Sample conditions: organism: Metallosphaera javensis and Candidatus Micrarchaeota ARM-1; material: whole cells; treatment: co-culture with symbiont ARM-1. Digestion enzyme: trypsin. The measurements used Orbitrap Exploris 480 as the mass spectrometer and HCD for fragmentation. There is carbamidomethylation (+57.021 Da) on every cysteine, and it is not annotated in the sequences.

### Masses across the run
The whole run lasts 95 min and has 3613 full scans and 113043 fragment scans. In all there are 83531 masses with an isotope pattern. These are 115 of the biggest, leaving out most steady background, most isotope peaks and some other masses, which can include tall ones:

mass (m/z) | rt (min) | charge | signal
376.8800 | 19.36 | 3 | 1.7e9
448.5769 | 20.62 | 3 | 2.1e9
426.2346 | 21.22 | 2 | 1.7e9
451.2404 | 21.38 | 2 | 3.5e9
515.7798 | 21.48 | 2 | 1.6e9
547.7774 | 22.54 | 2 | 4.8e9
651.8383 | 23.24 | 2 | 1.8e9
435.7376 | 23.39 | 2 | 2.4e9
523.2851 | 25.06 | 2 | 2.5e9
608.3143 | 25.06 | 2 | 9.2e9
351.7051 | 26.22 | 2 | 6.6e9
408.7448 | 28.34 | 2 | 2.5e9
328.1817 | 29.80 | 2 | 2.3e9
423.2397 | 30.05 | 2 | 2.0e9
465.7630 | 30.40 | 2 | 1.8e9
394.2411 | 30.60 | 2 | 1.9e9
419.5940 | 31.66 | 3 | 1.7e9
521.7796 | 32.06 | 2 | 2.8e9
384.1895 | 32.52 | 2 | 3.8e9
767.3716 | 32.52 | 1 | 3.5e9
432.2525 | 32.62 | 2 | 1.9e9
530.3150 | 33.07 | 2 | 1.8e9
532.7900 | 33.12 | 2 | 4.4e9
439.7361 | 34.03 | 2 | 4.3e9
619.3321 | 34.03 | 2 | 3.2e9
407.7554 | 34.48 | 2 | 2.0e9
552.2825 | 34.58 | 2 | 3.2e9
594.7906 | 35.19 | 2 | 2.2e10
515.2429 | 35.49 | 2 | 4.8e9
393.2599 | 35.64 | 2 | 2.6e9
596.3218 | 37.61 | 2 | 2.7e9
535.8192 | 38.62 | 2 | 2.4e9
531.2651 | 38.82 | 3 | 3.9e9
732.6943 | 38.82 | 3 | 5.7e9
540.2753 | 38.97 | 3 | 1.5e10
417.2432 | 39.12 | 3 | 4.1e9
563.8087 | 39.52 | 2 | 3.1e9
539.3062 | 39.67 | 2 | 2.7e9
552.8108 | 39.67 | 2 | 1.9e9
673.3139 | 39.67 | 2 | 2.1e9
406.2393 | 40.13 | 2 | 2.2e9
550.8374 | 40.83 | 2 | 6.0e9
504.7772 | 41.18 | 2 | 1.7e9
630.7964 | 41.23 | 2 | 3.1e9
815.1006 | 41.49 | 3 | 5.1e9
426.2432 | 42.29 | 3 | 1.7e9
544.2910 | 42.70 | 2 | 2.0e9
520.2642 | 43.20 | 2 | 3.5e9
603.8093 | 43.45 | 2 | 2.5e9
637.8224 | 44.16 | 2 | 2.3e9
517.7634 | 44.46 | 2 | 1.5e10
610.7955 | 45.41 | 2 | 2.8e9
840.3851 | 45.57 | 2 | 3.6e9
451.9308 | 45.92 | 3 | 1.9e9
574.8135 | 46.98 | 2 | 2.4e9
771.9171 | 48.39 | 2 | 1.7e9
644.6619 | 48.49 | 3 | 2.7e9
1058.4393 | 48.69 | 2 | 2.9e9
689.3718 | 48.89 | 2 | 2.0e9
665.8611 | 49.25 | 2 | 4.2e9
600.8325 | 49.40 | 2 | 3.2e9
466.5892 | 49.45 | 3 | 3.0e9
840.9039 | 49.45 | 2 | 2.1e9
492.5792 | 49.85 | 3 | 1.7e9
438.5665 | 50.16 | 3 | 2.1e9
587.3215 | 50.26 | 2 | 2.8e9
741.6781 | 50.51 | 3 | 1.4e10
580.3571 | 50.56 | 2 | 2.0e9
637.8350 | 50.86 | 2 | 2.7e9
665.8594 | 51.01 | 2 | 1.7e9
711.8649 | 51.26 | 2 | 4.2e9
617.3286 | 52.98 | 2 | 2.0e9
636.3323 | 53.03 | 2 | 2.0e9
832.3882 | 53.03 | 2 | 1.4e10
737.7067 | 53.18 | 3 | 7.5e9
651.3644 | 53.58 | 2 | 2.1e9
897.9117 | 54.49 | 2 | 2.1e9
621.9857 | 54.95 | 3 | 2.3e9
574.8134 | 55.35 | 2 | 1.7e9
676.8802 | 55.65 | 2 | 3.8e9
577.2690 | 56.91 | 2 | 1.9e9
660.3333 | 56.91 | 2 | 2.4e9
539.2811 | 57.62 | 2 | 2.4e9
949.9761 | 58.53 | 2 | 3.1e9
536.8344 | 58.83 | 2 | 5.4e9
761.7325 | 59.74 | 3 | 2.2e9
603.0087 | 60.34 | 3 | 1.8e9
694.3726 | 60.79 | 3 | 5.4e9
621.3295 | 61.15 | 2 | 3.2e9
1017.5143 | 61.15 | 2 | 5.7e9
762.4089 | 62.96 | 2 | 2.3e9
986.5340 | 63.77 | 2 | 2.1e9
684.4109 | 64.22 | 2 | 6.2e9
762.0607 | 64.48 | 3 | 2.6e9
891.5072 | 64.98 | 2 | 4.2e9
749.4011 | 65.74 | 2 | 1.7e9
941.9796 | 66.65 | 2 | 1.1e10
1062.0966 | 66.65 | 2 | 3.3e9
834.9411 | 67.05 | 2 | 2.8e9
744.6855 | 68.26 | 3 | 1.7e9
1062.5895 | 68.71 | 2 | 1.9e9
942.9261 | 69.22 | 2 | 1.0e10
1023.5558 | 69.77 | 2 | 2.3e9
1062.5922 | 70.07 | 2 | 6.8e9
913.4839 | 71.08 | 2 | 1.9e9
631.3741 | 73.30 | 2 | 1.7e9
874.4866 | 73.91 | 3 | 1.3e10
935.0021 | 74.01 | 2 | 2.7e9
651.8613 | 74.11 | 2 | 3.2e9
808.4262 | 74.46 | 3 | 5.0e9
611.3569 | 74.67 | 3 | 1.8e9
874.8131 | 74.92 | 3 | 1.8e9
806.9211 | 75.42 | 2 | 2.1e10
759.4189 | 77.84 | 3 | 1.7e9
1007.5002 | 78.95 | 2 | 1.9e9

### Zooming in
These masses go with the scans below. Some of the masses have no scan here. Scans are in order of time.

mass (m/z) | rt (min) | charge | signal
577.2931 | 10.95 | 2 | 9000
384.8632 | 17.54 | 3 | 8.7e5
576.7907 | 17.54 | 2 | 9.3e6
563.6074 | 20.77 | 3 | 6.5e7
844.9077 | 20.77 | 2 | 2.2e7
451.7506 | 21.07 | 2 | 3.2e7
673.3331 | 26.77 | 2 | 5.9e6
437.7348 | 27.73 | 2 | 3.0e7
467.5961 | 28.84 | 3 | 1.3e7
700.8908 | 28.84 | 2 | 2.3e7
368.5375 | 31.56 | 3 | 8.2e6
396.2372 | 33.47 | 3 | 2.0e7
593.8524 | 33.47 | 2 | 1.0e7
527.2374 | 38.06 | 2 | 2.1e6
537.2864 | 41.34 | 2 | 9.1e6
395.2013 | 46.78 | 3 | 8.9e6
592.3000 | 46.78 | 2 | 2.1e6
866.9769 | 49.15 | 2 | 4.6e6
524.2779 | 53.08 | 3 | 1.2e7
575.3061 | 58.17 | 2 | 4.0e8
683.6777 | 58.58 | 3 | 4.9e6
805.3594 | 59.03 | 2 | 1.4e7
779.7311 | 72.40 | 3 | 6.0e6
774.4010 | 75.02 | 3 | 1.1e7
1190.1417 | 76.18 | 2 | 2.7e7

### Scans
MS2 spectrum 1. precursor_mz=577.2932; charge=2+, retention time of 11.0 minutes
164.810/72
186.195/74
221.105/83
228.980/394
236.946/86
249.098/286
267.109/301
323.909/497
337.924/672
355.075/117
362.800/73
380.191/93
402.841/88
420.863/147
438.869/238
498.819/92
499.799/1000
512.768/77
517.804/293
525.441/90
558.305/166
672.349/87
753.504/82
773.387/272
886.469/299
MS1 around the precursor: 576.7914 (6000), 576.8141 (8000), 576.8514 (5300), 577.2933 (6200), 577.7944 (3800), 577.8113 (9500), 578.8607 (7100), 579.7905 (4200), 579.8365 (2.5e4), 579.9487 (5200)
Proposed sequence: EHLTNPTQGR via the M+1 peak
Reliability: 0.90
Ions assigned: 249.10: b2-H2O; 267.11: b2; 380.19: b3; 558.31: y5; 672.35: y6; 773.39: y7; 886.47: y8

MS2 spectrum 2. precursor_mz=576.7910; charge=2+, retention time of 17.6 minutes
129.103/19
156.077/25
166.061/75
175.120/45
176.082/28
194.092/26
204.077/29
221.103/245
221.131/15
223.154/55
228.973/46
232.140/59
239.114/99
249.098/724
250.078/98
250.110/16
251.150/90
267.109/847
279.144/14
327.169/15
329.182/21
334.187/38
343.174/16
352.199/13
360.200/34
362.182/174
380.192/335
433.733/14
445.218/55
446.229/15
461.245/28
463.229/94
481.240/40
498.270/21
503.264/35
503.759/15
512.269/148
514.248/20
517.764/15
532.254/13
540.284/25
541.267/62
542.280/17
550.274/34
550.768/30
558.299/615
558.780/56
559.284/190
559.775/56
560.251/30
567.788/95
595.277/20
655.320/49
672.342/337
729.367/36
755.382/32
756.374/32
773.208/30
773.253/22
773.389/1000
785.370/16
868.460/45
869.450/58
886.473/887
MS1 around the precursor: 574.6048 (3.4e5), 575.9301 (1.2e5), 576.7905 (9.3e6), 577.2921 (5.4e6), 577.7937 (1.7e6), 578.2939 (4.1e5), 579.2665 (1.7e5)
Proposed sequence: EHLTNPTQGR
Reliability: 0.99
Ions assigned: 175.12: y1; 223.15: int. HL-CO; 232.14: y2; 239.11: a2; 249.10: b2-H2O; 251.15: int. HL; 267.11: b2; 327.17: int. PTQ; 329.18: int. LTN; 343.17: y3-NH3; 352.20: a3; 360.20: y3; 362.18: b3-H2O; 380.19: b3; 461.25: y4; 463.23: b4-H2O; 481.24: b4; 503.26: y9-H2O++; 503.76: y9-NH3++; 512.27: y9++; 540.28: y5-H2O; 541.27: y5-NH3; 558.30: y5; 567.79: parent-H2O++; 595.28: b5; 655.32: y6-NH3; 672.34: y6; 755.38: y7-H2O; 773.39: y7; 868.46: y8-H2O; 869.45: y8-NH3; 886.47: y8

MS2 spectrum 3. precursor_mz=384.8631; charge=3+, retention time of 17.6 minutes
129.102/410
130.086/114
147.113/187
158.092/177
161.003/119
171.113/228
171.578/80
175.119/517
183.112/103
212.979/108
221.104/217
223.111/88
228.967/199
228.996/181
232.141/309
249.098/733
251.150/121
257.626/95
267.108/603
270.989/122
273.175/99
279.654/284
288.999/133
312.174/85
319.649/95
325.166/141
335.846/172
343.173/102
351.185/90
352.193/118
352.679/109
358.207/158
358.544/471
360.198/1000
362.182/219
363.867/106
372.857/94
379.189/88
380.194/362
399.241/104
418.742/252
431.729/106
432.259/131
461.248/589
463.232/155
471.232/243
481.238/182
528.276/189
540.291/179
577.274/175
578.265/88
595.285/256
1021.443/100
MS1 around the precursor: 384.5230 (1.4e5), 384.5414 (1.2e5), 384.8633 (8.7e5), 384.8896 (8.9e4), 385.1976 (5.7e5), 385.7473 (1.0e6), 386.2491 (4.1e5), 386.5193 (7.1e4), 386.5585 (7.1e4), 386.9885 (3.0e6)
Same neutral mass as scan 2, at another charge and at about the same time. The peaks in common include scan 2's b2, b3, b4, b5, y1, y2, y3 and y4.
Proposed sequence: EHLTNPTQGR
Reliability: 0.99
Ions assigned: 158.09: y1-NH3; 175.12: y1; 232.14: y2; 249.10: b2-H2O; 251.15: int. HL; 267.11: b2; 279.65: y5++; 343.17: y3-NH3; 352.19: a3; 360.20: y3; 362.18: b3-H2O; 379.19: parent-NH3+++; 380.19: b3; 461.25: y4; 463.23: b4-H2O; 481.24: b4; 540.29: y5-H2O; 577.27: b5-H2O; 578.27: b5-NH3; 595.29: b5

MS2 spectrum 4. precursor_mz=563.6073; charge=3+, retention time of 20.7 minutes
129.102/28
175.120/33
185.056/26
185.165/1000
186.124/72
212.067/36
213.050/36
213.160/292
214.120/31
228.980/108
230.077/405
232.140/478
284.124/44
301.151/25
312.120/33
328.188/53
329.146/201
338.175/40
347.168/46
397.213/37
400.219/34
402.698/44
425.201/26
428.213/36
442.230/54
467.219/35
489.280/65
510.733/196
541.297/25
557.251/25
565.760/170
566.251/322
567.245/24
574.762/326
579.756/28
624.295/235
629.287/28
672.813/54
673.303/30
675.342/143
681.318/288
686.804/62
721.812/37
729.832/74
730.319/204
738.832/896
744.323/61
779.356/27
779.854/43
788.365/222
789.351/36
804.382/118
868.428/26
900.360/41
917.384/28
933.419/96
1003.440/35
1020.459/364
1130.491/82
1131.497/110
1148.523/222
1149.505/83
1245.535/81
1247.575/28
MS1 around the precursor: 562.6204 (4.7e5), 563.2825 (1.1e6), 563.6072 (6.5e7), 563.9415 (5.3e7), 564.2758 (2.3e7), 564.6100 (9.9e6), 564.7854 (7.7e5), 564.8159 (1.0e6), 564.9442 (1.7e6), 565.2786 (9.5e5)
Proposed sequence: LVDNVQSEEGEKEGR
Reliability: 0.99
Ions assigned: 175.12: y1; 185.17: a2; 186.12: int. NV-CO; 213.16: b2; 214.12: int. NV; 230.08: int. DN; 232.14: y2; 301.15: y5-NH3++; 328.19: b3; 329.15: int. VDN; 338.18: y6++; 402.70: y7++; 425.20: b4-NH3; 428.21: int. VDNV; 442.23: b4; 467.22: y8++; 489.28: y4; 510.73: y9++; 541.30: b5; 565.76: y10-H2O++; 566.25: y10-NH3++; 574.76: y10++; 624.30: y11++; 672.81: y12-NH3++; 675.34: y6; 681.32: y12++; 729.83: y13-H2O++; 730.32: y13-NH3++; 738.83: y13++; 779.36: y14-H2O++; 779.85: y14-NH3++; 788.37: y14++; 804.38: y7; 933.42: y8; 1003.44: y9-NH3; 1020.46: y9; 1130.49: y10-H2O; 1131.50: y10-NH3; 1148.52: y10; 1247.58: y11

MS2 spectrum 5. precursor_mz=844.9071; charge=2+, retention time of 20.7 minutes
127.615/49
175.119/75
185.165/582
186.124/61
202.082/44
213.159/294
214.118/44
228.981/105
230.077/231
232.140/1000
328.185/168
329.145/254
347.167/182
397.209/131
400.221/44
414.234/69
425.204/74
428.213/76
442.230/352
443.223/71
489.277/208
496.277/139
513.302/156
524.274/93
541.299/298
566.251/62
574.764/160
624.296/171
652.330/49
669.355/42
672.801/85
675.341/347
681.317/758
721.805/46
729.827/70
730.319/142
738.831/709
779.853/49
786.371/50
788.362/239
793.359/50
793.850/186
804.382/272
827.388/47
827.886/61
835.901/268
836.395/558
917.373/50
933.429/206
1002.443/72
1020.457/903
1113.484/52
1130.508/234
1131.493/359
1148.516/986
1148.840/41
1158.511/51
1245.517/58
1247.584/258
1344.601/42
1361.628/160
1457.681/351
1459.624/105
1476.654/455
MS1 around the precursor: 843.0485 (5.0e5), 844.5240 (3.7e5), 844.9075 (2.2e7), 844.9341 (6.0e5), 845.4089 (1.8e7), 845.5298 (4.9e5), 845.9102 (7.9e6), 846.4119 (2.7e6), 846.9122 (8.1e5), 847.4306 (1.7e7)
The same neutral mass as scan 4, at another charge and at about the same time. Recurring here: scan 4's y9, y10, y10++, y11, y11++, y12++, y13++ and y14++.
Proposed sequence: LVDNVQSEEGEKEGR
Reliability: 0.99
Ions assigned: 175.12: y1; 185.17: a2; 186.12: int. NV-CO; 202.08: int. DN-CO; 213.16: b2; 214.12: int. NV; 230.08: int. DN; 232.14: y2; 328.19: b3; 329.15: int. VDN; 414.23: a4; 425.20: b4-NH3; 428.21: int. VDNV; 442.23: b4; 489.28: y4; 513.30: a5; 524.27: b5-NH3; 541.30: b5; 566.25: y10-NH3++; 574.76: y10++; 624.30: y11++; 652.33: b6-NH3; 669.36: b6; 672.80: y12-NH3++; 675.34: y6; 681.32: y12++; 729.83: y13-H2O++; 730.32: y13-NH3++; 738.83: y13++; 779.85: y14-NH3++; 786.37: y7-H2O; 788.36: y14++; 804.38: y7; 835.90: parent-H2O++; 836.40: parent-NH3++; 933.43: y8; 1002.44: y9-H2O; 1020.46: y9; 1130.51: y10-H2O; 1131.49: y10-NH3; 1148.52: y10; 1247.58: y11; 1344.60: y12-NH3; 1361.63: y12; 1457.68: b13; 1459.62: y13-NH3; 1476.65: y13

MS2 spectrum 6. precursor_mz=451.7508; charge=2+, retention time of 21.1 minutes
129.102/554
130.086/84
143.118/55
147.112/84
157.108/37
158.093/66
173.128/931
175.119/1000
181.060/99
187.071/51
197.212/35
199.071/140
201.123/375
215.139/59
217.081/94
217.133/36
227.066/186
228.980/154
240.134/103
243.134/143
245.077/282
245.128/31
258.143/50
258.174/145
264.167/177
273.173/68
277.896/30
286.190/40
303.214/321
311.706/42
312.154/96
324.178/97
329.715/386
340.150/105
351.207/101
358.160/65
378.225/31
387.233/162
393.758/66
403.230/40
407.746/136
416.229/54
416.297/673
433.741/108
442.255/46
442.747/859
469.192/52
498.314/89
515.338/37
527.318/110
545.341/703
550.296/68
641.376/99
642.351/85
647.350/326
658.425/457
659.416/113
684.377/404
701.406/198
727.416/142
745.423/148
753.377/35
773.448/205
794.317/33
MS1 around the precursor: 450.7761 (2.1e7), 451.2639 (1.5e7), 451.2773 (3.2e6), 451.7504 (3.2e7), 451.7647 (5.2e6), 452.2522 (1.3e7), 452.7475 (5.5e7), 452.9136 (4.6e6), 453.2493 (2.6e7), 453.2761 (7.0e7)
Proposed sequence: EDLELKR
Reliability: 0.95
Ions assigned: 157.11: y1-H2O; 158.09: y1-NH3; 175.12: y1; 215.14: int. LE-CO; 217.08: a2; 227.07: b2-H2O; 243.13: int. LE; 245.08: b2; 264.17: y4-H2O++; 273.17: y4++; 286.19: y2-NH3; 303.21: y2; 329.72: y5++; 340.15: b3-H2O; 358.16: b3; 378.23: y6-H2O++; 387.23: y6++; 416.30: y3; 442.75: parent-H2O++; 469.19: b4-H2O; 545.34: y4; 658.43: y5; 773.45: y6

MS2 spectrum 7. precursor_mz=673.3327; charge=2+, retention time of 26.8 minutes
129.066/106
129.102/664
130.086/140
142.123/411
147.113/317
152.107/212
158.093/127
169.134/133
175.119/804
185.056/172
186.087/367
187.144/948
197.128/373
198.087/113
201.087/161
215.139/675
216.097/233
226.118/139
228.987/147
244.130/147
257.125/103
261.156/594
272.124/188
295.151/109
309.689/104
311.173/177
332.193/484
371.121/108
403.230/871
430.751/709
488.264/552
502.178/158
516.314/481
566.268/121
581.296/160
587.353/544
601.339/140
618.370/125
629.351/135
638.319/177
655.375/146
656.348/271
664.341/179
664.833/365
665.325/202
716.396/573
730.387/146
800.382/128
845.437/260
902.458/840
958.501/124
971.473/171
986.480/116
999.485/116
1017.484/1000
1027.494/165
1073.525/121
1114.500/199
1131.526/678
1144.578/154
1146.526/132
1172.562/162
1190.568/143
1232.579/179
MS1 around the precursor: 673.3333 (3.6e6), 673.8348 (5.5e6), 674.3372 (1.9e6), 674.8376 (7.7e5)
Proposed sequence: LTNDGEEALAANK
Reliability: 0.99
Ions assigned: 129.10: y1-H2O; 130.09: y1-NH3; 147.11: y1; 158.09: int. AN-CO; 186.09: int. AN; 187.14: a2; 197.13: b2-H2O; 198.09: int. TN-H2O; 201.09: int. EA; 215.14: b2; 216.10: int. TN; 244.13: y2-NH3; 257.13: int. AAN; 261.16: y2; 311.17: b3-H2O; 332.19: y3; 403.23: y4; 516.31: y5; 566.27: y11++; 587.35: y6; 716.40: y7; 845.44: y8; 902.46: y9; 1017.48: y10; 1114.50: y11-NH3; 1131.53: y11; 1232.58: y12

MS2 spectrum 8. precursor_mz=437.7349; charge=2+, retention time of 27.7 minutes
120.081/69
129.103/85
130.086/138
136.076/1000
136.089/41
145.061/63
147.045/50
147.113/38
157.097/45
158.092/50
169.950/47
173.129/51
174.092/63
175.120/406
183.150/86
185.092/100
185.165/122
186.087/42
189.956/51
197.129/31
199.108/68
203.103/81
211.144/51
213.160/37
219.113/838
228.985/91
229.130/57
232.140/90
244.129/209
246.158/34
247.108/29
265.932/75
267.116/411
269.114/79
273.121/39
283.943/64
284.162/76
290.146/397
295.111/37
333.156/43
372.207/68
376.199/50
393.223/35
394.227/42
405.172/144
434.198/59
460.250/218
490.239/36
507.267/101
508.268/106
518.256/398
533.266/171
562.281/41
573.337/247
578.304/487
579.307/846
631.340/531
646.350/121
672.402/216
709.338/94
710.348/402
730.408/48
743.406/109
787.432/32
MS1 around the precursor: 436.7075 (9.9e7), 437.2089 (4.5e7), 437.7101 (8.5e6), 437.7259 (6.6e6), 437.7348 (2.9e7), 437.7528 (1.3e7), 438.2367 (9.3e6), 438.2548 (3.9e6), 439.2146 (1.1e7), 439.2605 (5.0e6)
Proposed sequence: SGVILDDR
Reliability: 0.99
Ions assigned: 145.06: b2; 158.09: y1-NH3; 175.12: y1; 244.13: b3; 273.12: y2-NH3; 290.15: y2; 405.17: y3; 518.26: y4; 631.34: y5; 730.41: y6; 787.43: y7

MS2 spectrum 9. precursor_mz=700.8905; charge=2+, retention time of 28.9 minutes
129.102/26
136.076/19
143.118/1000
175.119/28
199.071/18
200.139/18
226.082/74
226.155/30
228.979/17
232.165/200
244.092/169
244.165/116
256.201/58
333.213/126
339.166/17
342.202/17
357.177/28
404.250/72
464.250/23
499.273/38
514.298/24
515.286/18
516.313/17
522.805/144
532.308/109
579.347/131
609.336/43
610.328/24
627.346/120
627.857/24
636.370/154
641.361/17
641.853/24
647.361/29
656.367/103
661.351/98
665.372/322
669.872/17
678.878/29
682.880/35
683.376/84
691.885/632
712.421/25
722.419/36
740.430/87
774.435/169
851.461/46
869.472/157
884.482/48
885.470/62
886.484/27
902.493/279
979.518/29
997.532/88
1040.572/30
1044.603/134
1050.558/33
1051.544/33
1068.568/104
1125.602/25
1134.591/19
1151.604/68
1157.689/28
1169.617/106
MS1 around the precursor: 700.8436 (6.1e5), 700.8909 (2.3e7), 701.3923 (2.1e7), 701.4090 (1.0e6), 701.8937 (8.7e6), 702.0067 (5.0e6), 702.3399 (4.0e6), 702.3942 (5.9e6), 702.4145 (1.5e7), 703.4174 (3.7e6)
Proposed sequence: ENLK(me)QLEQATK(me)A
Reliability: 0.90
Ions assigned: 226.08: b2-H2O; 226.16: int. TK(me)-H2O; 232.17: y2; 244.09: b2; 244.17: int. TK(me); 256.20: int. LK(me); 333.21: y3; 339.17: b3-H2O; 357.18: b3; 404.25: y4; 499.27: b8++; 514.30: y5-H2O; 515.29: y5-NH3; 522.81: y9++; 532.31: y5; 579.35: y10++; 609.34: b5-H2O; 627.35: b5; 627.86: y11-NH3++; 636.37: y11++; 647.36: b11-H2O++; 656.37: b11++; 661.35: y6; 691.89: parent-H2O++; 722.42: b6-H2O; 740.43: b6; 774.44: y7; 851.46: b7-H2O; 869.47: b7; 884.48: y8-H2O; 885.47: y8-NH3; 902.49: y8; 979.52: b8-H2O; 997.53: b8; 1040.57: a9; 1044.60: y9; 1050.56: b9-H2O; 1051.54: b9-NH3; 1068.57: b9; 1151.60: b10-H2O; 1157.69: y10; 1169.62: b10

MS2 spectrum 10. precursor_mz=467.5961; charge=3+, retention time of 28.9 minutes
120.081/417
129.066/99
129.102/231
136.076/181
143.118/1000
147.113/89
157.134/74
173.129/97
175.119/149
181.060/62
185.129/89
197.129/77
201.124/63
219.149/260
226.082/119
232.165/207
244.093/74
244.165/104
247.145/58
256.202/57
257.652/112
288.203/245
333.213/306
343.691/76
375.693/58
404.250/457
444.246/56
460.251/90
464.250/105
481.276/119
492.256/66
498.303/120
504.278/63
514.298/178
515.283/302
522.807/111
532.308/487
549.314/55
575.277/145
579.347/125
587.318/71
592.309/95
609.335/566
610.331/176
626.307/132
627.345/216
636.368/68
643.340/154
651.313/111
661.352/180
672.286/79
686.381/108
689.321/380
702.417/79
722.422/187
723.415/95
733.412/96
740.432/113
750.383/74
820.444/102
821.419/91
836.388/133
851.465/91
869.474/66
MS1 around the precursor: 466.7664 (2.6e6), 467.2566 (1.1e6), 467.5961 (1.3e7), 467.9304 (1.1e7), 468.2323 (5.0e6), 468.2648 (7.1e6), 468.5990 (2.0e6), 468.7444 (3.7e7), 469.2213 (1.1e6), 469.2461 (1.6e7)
Same neutral mass as scan 9, in a different charge state and at about the same time. Shared peaks include scan 9's y2, y3, y4, y5, y6, y9++, y10++ and y11++.
Proposed sequence: ENLK(me)QLEQATK(me)A
Reliability: 0.90
Ions assigned: 226.08: b2-H2O; 232.17: y2; 244.09: b2; 244.17: int. TK(me); 256.20: int. LK(me); 257.65: y5-H2O++; 333.21: y3; 404.25: y4; 481.28: b4-H2O; 498.30: int. NLK(me)Q; 514.30: y5-H2O; 515.28: y5-NH3; 522.81: y9++; 532.31: y5; 579.35: y10++; 609.34: b5-H2O; 627.35: b5; 636.37: y11++; 643.34: y6-H2O; 661.35: y6; 722.42: b6-H2O; 740.43: b6; 851.47: b7-H2O; 869.47: b7

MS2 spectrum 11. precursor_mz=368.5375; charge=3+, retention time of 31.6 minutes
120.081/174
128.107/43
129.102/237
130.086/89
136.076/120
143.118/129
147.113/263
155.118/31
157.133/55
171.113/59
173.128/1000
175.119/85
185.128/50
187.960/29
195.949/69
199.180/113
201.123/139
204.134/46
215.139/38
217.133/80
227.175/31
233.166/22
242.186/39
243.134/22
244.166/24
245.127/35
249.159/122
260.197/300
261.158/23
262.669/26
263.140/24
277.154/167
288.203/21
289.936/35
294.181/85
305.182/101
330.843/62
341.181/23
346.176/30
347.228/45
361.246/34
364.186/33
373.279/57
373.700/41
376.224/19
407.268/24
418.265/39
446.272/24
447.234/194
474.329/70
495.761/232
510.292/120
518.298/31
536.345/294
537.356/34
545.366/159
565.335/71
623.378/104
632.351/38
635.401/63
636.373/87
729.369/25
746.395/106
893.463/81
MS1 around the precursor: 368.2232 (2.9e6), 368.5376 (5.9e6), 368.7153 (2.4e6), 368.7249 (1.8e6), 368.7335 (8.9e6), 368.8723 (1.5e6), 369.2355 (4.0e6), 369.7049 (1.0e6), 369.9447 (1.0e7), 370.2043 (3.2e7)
Proposed sequence: IPFNWK(me)ER
Reliability: 0.65
Alternatives: IPFNWKE(me)R [0.20]
Ions assigned (top candidate): 120.08: F immonium; 175.12: y1; 330.84: y7+++; 373.70: y5++; 446.27: y3; 447.23: y6++; 495.76: y7++; 632.35: y4; 729.37: y5-NH3; 746.40: y5; 893.46: y6

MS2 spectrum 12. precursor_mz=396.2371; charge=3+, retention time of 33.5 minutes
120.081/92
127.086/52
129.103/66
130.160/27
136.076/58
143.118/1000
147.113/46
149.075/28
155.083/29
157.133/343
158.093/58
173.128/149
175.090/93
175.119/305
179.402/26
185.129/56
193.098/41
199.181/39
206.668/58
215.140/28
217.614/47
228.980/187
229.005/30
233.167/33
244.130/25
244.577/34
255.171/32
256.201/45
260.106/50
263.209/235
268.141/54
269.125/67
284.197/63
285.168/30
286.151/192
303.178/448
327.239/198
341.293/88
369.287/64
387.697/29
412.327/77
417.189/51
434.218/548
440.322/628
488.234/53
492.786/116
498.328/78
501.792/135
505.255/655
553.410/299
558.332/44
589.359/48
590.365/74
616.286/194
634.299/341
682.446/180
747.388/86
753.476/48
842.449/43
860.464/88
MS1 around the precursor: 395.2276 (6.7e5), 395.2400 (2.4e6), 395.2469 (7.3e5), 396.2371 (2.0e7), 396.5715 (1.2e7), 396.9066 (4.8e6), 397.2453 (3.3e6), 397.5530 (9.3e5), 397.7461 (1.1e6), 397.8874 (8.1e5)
Proposed sequence: AIK(me)IIEAMQR
Reliability: 0.90
Ions assigned: 157.13: a2; 158.09: y1-NH3; 175.12: y1; 185.13: b2; 217.61: y3++; 256.20: int. IK(me); 260.11: int. MQ; 285.17: y2-H2O; 286.15: y2-NH3; 303.18: y2; 327.24: b3; 369.29: int. IK(me)I; 412.33: a4; 417.19: y3-NH3; 434.22: y3; 440.32: b4; 488.23: y4-NH3; 492.79: y8-H2O++; 498.33: int. K(me)IIE; 501.79: y8++; 505.26: y4; 553.41: b5; 558.33: y9++; 616.29: y5-H2O; 634.30: y5; 682.45: b6; 747.39: y6; 753.48: b7; 842.45: y7-H2O; 860.46: y7

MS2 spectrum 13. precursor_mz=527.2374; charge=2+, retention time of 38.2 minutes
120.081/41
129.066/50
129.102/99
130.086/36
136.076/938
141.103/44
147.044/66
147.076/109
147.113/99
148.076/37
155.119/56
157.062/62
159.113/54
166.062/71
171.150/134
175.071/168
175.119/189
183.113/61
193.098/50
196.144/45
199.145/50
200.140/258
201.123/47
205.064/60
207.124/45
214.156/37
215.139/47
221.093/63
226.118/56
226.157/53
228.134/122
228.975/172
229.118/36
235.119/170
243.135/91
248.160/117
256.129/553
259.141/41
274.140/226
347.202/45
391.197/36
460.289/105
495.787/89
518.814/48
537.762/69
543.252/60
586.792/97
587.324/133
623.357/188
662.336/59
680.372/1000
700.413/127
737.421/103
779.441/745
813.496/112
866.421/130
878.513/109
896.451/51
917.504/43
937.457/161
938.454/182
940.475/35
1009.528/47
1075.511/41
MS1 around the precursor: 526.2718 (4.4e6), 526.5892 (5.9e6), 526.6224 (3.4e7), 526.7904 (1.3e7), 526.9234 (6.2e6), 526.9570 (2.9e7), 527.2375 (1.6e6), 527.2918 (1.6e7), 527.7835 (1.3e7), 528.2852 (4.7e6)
Proposed sequence: none found
Part of the spectrum fits: SSVVGYLATR, charge 2, m/z 526.79; its peaks: 175.07: b2; 175.12: y1; 274.14: b3; 347.20: y3; 460.29: y4; 680.37: y6; 779.44: y7; 878.51: y8

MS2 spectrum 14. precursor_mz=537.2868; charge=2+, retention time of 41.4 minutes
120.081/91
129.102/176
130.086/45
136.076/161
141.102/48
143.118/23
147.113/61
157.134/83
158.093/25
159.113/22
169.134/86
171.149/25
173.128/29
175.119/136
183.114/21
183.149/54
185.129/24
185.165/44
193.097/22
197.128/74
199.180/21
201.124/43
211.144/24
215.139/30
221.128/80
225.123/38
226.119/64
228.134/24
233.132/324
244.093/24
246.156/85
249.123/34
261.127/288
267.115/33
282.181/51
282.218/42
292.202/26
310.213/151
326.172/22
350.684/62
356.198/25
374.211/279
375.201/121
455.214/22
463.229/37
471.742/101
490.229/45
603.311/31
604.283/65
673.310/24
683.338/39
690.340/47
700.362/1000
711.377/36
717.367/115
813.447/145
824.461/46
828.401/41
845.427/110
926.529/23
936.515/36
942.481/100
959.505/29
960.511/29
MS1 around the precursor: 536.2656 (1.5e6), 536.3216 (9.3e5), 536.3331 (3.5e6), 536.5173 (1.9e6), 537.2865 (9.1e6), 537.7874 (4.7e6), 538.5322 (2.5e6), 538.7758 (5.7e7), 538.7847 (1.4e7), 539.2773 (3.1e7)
Proposed sequence: M(ox)LIPIDEAR
Reliability: 0.99
Ions assigned: 158.09: y1-NH3; 175.12: y1; 183.15: int. IP-CO; 197.13: b2-CH4SO; 211.14: int. IP; 233.13: a2; 246.16: y2; 261.13: b2; 310.21: b3-CH4SO; 326.17: int. PID; 350.68: y6++; 356.20: b3-H2O; 374.21: b3; 375.20: y3; 455.21: int. PIDE; 490.23: y4; 603.31: y5; 683.34: y6-NH3; 700.36: y6; 813.45: y7; 926.53: y8

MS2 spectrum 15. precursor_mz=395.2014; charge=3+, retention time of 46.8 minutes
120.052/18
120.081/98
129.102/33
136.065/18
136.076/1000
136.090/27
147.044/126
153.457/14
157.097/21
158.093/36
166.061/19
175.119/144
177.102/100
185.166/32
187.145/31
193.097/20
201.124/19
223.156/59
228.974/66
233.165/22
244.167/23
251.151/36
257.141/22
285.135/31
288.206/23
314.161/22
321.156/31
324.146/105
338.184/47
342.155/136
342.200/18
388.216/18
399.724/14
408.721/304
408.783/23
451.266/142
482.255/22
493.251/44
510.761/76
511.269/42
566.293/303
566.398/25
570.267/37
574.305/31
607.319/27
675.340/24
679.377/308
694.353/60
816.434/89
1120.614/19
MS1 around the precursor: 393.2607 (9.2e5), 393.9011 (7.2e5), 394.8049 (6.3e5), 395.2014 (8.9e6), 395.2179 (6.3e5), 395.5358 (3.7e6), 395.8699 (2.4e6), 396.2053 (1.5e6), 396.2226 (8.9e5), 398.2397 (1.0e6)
Proposed sequence: YGFHIDLYR
Reliability: 0.99
Ions assigned: 120.08: F immonium; 136.08: Y immonium; 158.09: y1-NH3; 175.12: y1; 193.10: a2; 223.16: int. HI-CO; 251.15: int. HI; 257.14: int. FH-CO; 285.14: int. FH; 321.16: y2-NH3; 338.18: y2; 342.16: int. GFH; 342.20: int. IDL; 408.72: y6++; 451.27: y3; 482.26: y7++; 510.76: y8++; 566.29: y4; 679.38: y5; 816.43: y6

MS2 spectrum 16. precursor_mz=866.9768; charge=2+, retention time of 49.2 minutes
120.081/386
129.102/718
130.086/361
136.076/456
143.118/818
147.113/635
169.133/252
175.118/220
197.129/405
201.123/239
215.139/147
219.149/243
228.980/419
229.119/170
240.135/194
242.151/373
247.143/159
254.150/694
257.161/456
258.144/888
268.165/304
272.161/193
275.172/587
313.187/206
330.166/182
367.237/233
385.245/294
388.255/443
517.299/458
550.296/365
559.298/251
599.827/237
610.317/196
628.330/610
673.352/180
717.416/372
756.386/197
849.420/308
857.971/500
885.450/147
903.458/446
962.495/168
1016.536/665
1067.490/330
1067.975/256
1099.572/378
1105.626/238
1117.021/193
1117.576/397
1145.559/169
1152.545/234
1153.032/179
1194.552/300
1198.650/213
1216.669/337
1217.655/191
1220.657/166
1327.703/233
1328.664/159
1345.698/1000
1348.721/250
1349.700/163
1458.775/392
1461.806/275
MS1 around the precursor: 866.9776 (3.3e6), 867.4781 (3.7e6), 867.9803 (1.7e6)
Proposed sequence: EK(me)LGADQFITVEIQK
Reliability: 0.65
Alternatives: E(me)KLGADQFITVEIQK [0.20]
Ions assigned (top candidate): 120.08: F immonium; 129.10: y1-H2O; 130.09: y1-NH3; 147.11: y1; 197.13: int. IT-H2O; 201.12: int. TV; 215.14: int. IT; 229.12: int. VE; 242.15: int. IQ; 254.15: b2-H2O; 257.16: y2-H2O; 258.14: y2-NH3; 272.16: b2; 275.17: y2; 330.17: int. TVE; 367.24: b3-H2O; 385.25: b3; 388.26: y3; 517.30: y4; 550.30: b10-H2O++; 559.30: b10++; 599.83: b11-H2O++; 610.32: b6-H2O; 628.33: b6; 673.35: b12++; 717.42: y6; 756.39: b7; 857.97: parent-H2O++; 885.45: b8-H2O; 903.46: b8; 1016.54: b9; 1099.57: b10-H2O; 1105.63: y9; 1117.58: b10; 1198.65: b11-H2O; 1216.67: b11; 1220.66: y10; 1327.70: b12-H2O; 1328.66: b12-NH3; 1345.70: b12; 1348.72: y12; 1458.78: b13; 1461.81: y13

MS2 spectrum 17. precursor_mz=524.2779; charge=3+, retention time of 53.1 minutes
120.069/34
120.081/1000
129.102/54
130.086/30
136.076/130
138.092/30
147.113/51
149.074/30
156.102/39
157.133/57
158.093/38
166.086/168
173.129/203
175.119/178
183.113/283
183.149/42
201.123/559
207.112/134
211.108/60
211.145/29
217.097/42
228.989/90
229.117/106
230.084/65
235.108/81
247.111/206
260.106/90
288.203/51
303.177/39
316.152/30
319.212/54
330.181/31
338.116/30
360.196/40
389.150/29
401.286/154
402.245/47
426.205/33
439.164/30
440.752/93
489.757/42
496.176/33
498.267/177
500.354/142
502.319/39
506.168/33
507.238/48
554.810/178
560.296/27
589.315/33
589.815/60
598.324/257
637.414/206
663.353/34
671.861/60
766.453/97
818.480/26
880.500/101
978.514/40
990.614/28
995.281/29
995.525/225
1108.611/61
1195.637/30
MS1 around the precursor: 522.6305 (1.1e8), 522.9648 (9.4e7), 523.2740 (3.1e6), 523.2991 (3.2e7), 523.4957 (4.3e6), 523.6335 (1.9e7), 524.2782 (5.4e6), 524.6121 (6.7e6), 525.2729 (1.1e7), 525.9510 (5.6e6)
Proposed sequence: EVFSLDNEHVLLR
Reliability: 0.99
Ions assigned: 120.08: F immonium; 158.09: y1-NH3; 175.12: y1; 201.12: a2; 207.11: int. FS-CO; 211.11: b2-H2O; 217.10: int. FS-H2O; 229.12: b2; 235.11: int. FS; 288.20: y2; 316.15: int. SLD; 319.21: y5++; 401.29: y3; 440.75: y7++; 489.76: y8-NH3++; 496.18: int. DNEH; 498.27: y8++; 500.35: y4; 554.81: y9++; 589.32: y10-H2O++; 589.82: y10-NH3++; 598.32: y10++; 637.41: y5; 663.35: y11-NH3++; 671.86: y11++; 766.45: y6; 880.50: y7; 995.53: y8; 1108.61: y9; 1195.64: y10

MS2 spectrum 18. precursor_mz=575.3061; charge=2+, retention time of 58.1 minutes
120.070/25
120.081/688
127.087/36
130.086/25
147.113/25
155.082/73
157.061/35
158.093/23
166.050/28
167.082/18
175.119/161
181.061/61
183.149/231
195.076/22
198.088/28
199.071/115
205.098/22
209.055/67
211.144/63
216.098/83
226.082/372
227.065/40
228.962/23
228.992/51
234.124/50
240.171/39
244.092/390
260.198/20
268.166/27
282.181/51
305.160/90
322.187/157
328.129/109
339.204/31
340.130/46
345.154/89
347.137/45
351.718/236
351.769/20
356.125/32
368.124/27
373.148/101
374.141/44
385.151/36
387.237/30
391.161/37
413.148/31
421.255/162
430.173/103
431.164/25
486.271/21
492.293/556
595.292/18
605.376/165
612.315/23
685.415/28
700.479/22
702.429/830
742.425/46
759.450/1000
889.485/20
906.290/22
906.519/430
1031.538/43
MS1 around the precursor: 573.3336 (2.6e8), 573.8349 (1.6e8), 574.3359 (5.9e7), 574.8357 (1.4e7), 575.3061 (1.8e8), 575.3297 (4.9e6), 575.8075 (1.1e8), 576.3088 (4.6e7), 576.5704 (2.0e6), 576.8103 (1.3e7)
Proposed sequence: ENFGPIAVFR
Reliability: 0.99
Ions assigned: 120.08: F immonium; 127.09: int. GP-CO; 155.08: int. GP; 158.09: y1-NH3; 175.12: y1; 183.15: int. PI-CO; 205.10: int. FG; 211.14: int. PI; 216.10: a2; 226.08: b2-H2O; 227.07: b2-NH3; 244.09: b2; 268.17: int. GPI; 282.18: int. PIA; 305.16: y2-NH3; 322.19: y2; 339.20: int. GPIA; 351.72: y6++; 373.15: b3-H2O; 391.16: b3; 421.26: y3; 430.17: b4-H2O; 492.29: y4; 605.38: y5; 702.43: y6; 742.43: y7-NH3; 759.45: y7; 889.49: y8-NH3; 906.52: y8

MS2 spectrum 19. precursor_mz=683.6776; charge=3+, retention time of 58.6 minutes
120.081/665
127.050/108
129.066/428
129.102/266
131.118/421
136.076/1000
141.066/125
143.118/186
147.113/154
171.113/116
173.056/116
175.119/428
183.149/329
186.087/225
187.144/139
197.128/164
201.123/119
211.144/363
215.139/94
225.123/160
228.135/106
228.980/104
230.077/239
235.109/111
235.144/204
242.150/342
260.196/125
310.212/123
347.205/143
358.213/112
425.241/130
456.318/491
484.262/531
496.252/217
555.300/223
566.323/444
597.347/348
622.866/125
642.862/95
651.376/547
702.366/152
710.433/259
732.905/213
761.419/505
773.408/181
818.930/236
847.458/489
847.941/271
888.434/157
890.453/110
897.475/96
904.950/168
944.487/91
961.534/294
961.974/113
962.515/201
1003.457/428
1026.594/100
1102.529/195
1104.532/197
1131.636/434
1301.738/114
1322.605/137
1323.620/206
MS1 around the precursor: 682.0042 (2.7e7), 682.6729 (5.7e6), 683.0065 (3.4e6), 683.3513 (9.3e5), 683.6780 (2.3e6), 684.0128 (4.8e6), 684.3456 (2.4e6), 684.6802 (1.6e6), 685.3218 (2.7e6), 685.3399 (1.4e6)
Proposed sequence: no reliable match

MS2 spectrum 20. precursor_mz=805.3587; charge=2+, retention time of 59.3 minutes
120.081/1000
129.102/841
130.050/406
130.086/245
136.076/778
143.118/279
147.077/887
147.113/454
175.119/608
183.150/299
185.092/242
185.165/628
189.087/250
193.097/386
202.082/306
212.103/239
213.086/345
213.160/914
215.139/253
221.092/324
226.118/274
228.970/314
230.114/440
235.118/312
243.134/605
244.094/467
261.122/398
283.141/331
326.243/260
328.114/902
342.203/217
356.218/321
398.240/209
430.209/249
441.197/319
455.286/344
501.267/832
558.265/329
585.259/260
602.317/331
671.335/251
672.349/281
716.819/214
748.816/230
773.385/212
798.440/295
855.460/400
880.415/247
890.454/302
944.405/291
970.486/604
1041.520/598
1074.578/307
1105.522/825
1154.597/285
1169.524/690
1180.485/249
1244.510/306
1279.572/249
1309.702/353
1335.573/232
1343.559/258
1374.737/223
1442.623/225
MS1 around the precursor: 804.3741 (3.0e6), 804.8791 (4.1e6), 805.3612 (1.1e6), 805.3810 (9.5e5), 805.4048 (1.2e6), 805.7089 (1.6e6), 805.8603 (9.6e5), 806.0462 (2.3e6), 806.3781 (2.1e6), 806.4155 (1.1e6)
Proposed sequence: IPDDPQSWWYM(ox)R
Reliability: 0.90
Ions assigned: 136.08: Y immonium; 175.12: y1; 183.15: a2; 441.20: b4; 585.26: y8++; 716.82: y11-CH4SO++; 748.82: y11++; 944.41: y6; 1105.52: y8-CH4SO; 1169.52: y8; 1335.57: y10-CH4SO

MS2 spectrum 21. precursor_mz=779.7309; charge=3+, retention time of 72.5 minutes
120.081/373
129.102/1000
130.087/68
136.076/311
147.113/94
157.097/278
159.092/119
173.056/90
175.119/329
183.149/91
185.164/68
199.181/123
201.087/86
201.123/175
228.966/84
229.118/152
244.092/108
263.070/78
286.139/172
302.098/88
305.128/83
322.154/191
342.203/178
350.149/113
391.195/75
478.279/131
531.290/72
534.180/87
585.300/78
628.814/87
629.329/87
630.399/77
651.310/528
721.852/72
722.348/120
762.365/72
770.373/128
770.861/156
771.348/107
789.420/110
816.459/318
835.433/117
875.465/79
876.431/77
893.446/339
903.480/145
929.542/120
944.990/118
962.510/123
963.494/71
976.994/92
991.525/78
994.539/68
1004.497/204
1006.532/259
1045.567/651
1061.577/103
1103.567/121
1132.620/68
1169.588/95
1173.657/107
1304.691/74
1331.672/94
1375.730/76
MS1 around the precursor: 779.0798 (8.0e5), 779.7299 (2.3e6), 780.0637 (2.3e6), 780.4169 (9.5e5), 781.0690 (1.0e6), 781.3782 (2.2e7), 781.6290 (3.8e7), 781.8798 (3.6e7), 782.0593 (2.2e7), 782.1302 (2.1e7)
Proposed sequence: not identified

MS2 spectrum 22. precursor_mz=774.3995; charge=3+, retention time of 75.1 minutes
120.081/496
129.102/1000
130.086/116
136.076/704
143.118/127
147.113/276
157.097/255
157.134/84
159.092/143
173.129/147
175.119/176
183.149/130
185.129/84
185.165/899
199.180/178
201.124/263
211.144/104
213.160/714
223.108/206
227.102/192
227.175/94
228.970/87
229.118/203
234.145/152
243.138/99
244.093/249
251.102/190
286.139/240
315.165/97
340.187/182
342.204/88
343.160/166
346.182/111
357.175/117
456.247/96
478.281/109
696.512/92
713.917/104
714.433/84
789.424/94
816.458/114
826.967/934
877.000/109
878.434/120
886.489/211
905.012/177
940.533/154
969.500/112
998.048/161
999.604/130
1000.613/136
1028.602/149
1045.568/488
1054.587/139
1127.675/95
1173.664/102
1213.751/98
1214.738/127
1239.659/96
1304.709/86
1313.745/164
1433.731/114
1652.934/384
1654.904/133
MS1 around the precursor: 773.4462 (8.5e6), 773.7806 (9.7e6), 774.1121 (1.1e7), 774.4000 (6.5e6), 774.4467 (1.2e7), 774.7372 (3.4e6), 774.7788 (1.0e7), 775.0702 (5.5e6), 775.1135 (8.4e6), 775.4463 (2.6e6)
Proposed sequence: unknown

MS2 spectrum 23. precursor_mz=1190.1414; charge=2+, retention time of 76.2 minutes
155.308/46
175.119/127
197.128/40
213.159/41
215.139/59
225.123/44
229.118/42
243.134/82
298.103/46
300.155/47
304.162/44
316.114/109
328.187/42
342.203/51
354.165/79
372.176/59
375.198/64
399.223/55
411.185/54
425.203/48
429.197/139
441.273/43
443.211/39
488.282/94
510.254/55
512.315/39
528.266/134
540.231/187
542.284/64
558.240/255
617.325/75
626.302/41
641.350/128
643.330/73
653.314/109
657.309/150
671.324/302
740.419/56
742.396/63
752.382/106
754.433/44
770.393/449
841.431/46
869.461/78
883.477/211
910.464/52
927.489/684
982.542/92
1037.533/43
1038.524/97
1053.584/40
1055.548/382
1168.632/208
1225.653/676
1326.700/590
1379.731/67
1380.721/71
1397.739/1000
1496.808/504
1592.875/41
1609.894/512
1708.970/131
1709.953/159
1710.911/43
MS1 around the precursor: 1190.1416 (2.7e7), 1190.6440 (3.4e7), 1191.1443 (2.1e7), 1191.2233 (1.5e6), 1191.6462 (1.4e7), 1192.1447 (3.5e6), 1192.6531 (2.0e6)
Proposed sequence: EIEADLVLVATGIQPNVELAER
Reliability: 0.99
Ions assigned: 175.12: y1; 213.16: int. LV; 215.14: a2; 225.12: b2-H2O; 229.12: int. DL; 243.13: b2; 298.10: int. EAD-H2O; 300.16: int. ADL; 304.16: y2; 316.11: int. EAD; 328.19: int. DLV; 342.20: int. VEL; 354.17: b3-H2O; 372.18: b3; 375.20: y3; 399.22: int. ADLV; 425.20: b4-H2O; 429.20: int. IEAD; 441.27: int. DLVL; 443.21: b4; 488.28: y4; 540.23: b5-H2O; 558.24: b5; 617.33: y5; 643.33: a6; 653.31: b6-H2O; 671.32: b6; 742.40: a7; 752.38: b7-H2O; 770.39: b7; 883.48: b8; 910.46: y8-NH3; 927.49: y8; 982.54: b9; 1037.53: y9-H2O; 1038.52: y9-NH3; 1053.58: b10; 1055.55: y9; 1168.63: y10; 1225.65: y11; 1326.70: y12; 1379.73: y13-H2O; 1380.72: y13-NH3; 1397.74: y13; 1496.81: y14; 1592.88: y15-NH3; 1609.89: y15; 1708.97: y16

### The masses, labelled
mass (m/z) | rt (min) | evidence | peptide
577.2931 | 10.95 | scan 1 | EHLTNPTQGR via the M+1 peak
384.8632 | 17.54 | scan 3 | EHLTNPTQGR
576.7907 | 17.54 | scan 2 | EHLTNPTQGR
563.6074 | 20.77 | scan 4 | LVDNVQSEEGEKEGR
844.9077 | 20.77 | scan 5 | LVDNVQSEEGEKEGR
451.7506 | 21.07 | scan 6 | EDLELKR
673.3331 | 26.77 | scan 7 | LTNDGEEALAANK
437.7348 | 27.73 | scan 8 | SGVILDDR
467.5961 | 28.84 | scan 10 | ENLK(me)QLEQATK(me)A
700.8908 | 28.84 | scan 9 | ENLK(me)QLEQATK(me)A
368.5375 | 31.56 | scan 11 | IPFNWK(me)ER (site uncertain)
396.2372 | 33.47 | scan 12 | AIK(me)IIEAMQR
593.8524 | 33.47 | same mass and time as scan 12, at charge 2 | AIK(me)IIEAMQR
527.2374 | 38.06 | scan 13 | unknown
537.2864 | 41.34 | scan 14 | M(ox)LIPIDEAR
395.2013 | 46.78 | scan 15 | YGFHIDLYR
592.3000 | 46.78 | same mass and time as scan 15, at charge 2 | YGFHIDLYR
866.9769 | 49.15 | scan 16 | EK(me)LGADQFITVEIQK (site uncertain)
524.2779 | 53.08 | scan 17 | EVFSLDNEHVLLR
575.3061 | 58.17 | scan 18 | ENFGPIAVFR
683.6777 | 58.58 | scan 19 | unknown
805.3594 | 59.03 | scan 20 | IPDDPQSWWYM(ox)R
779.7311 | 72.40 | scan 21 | unknown
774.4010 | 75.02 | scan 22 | unknown
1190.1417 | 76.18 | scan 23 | EIEADLVLVATGIQPNVELAER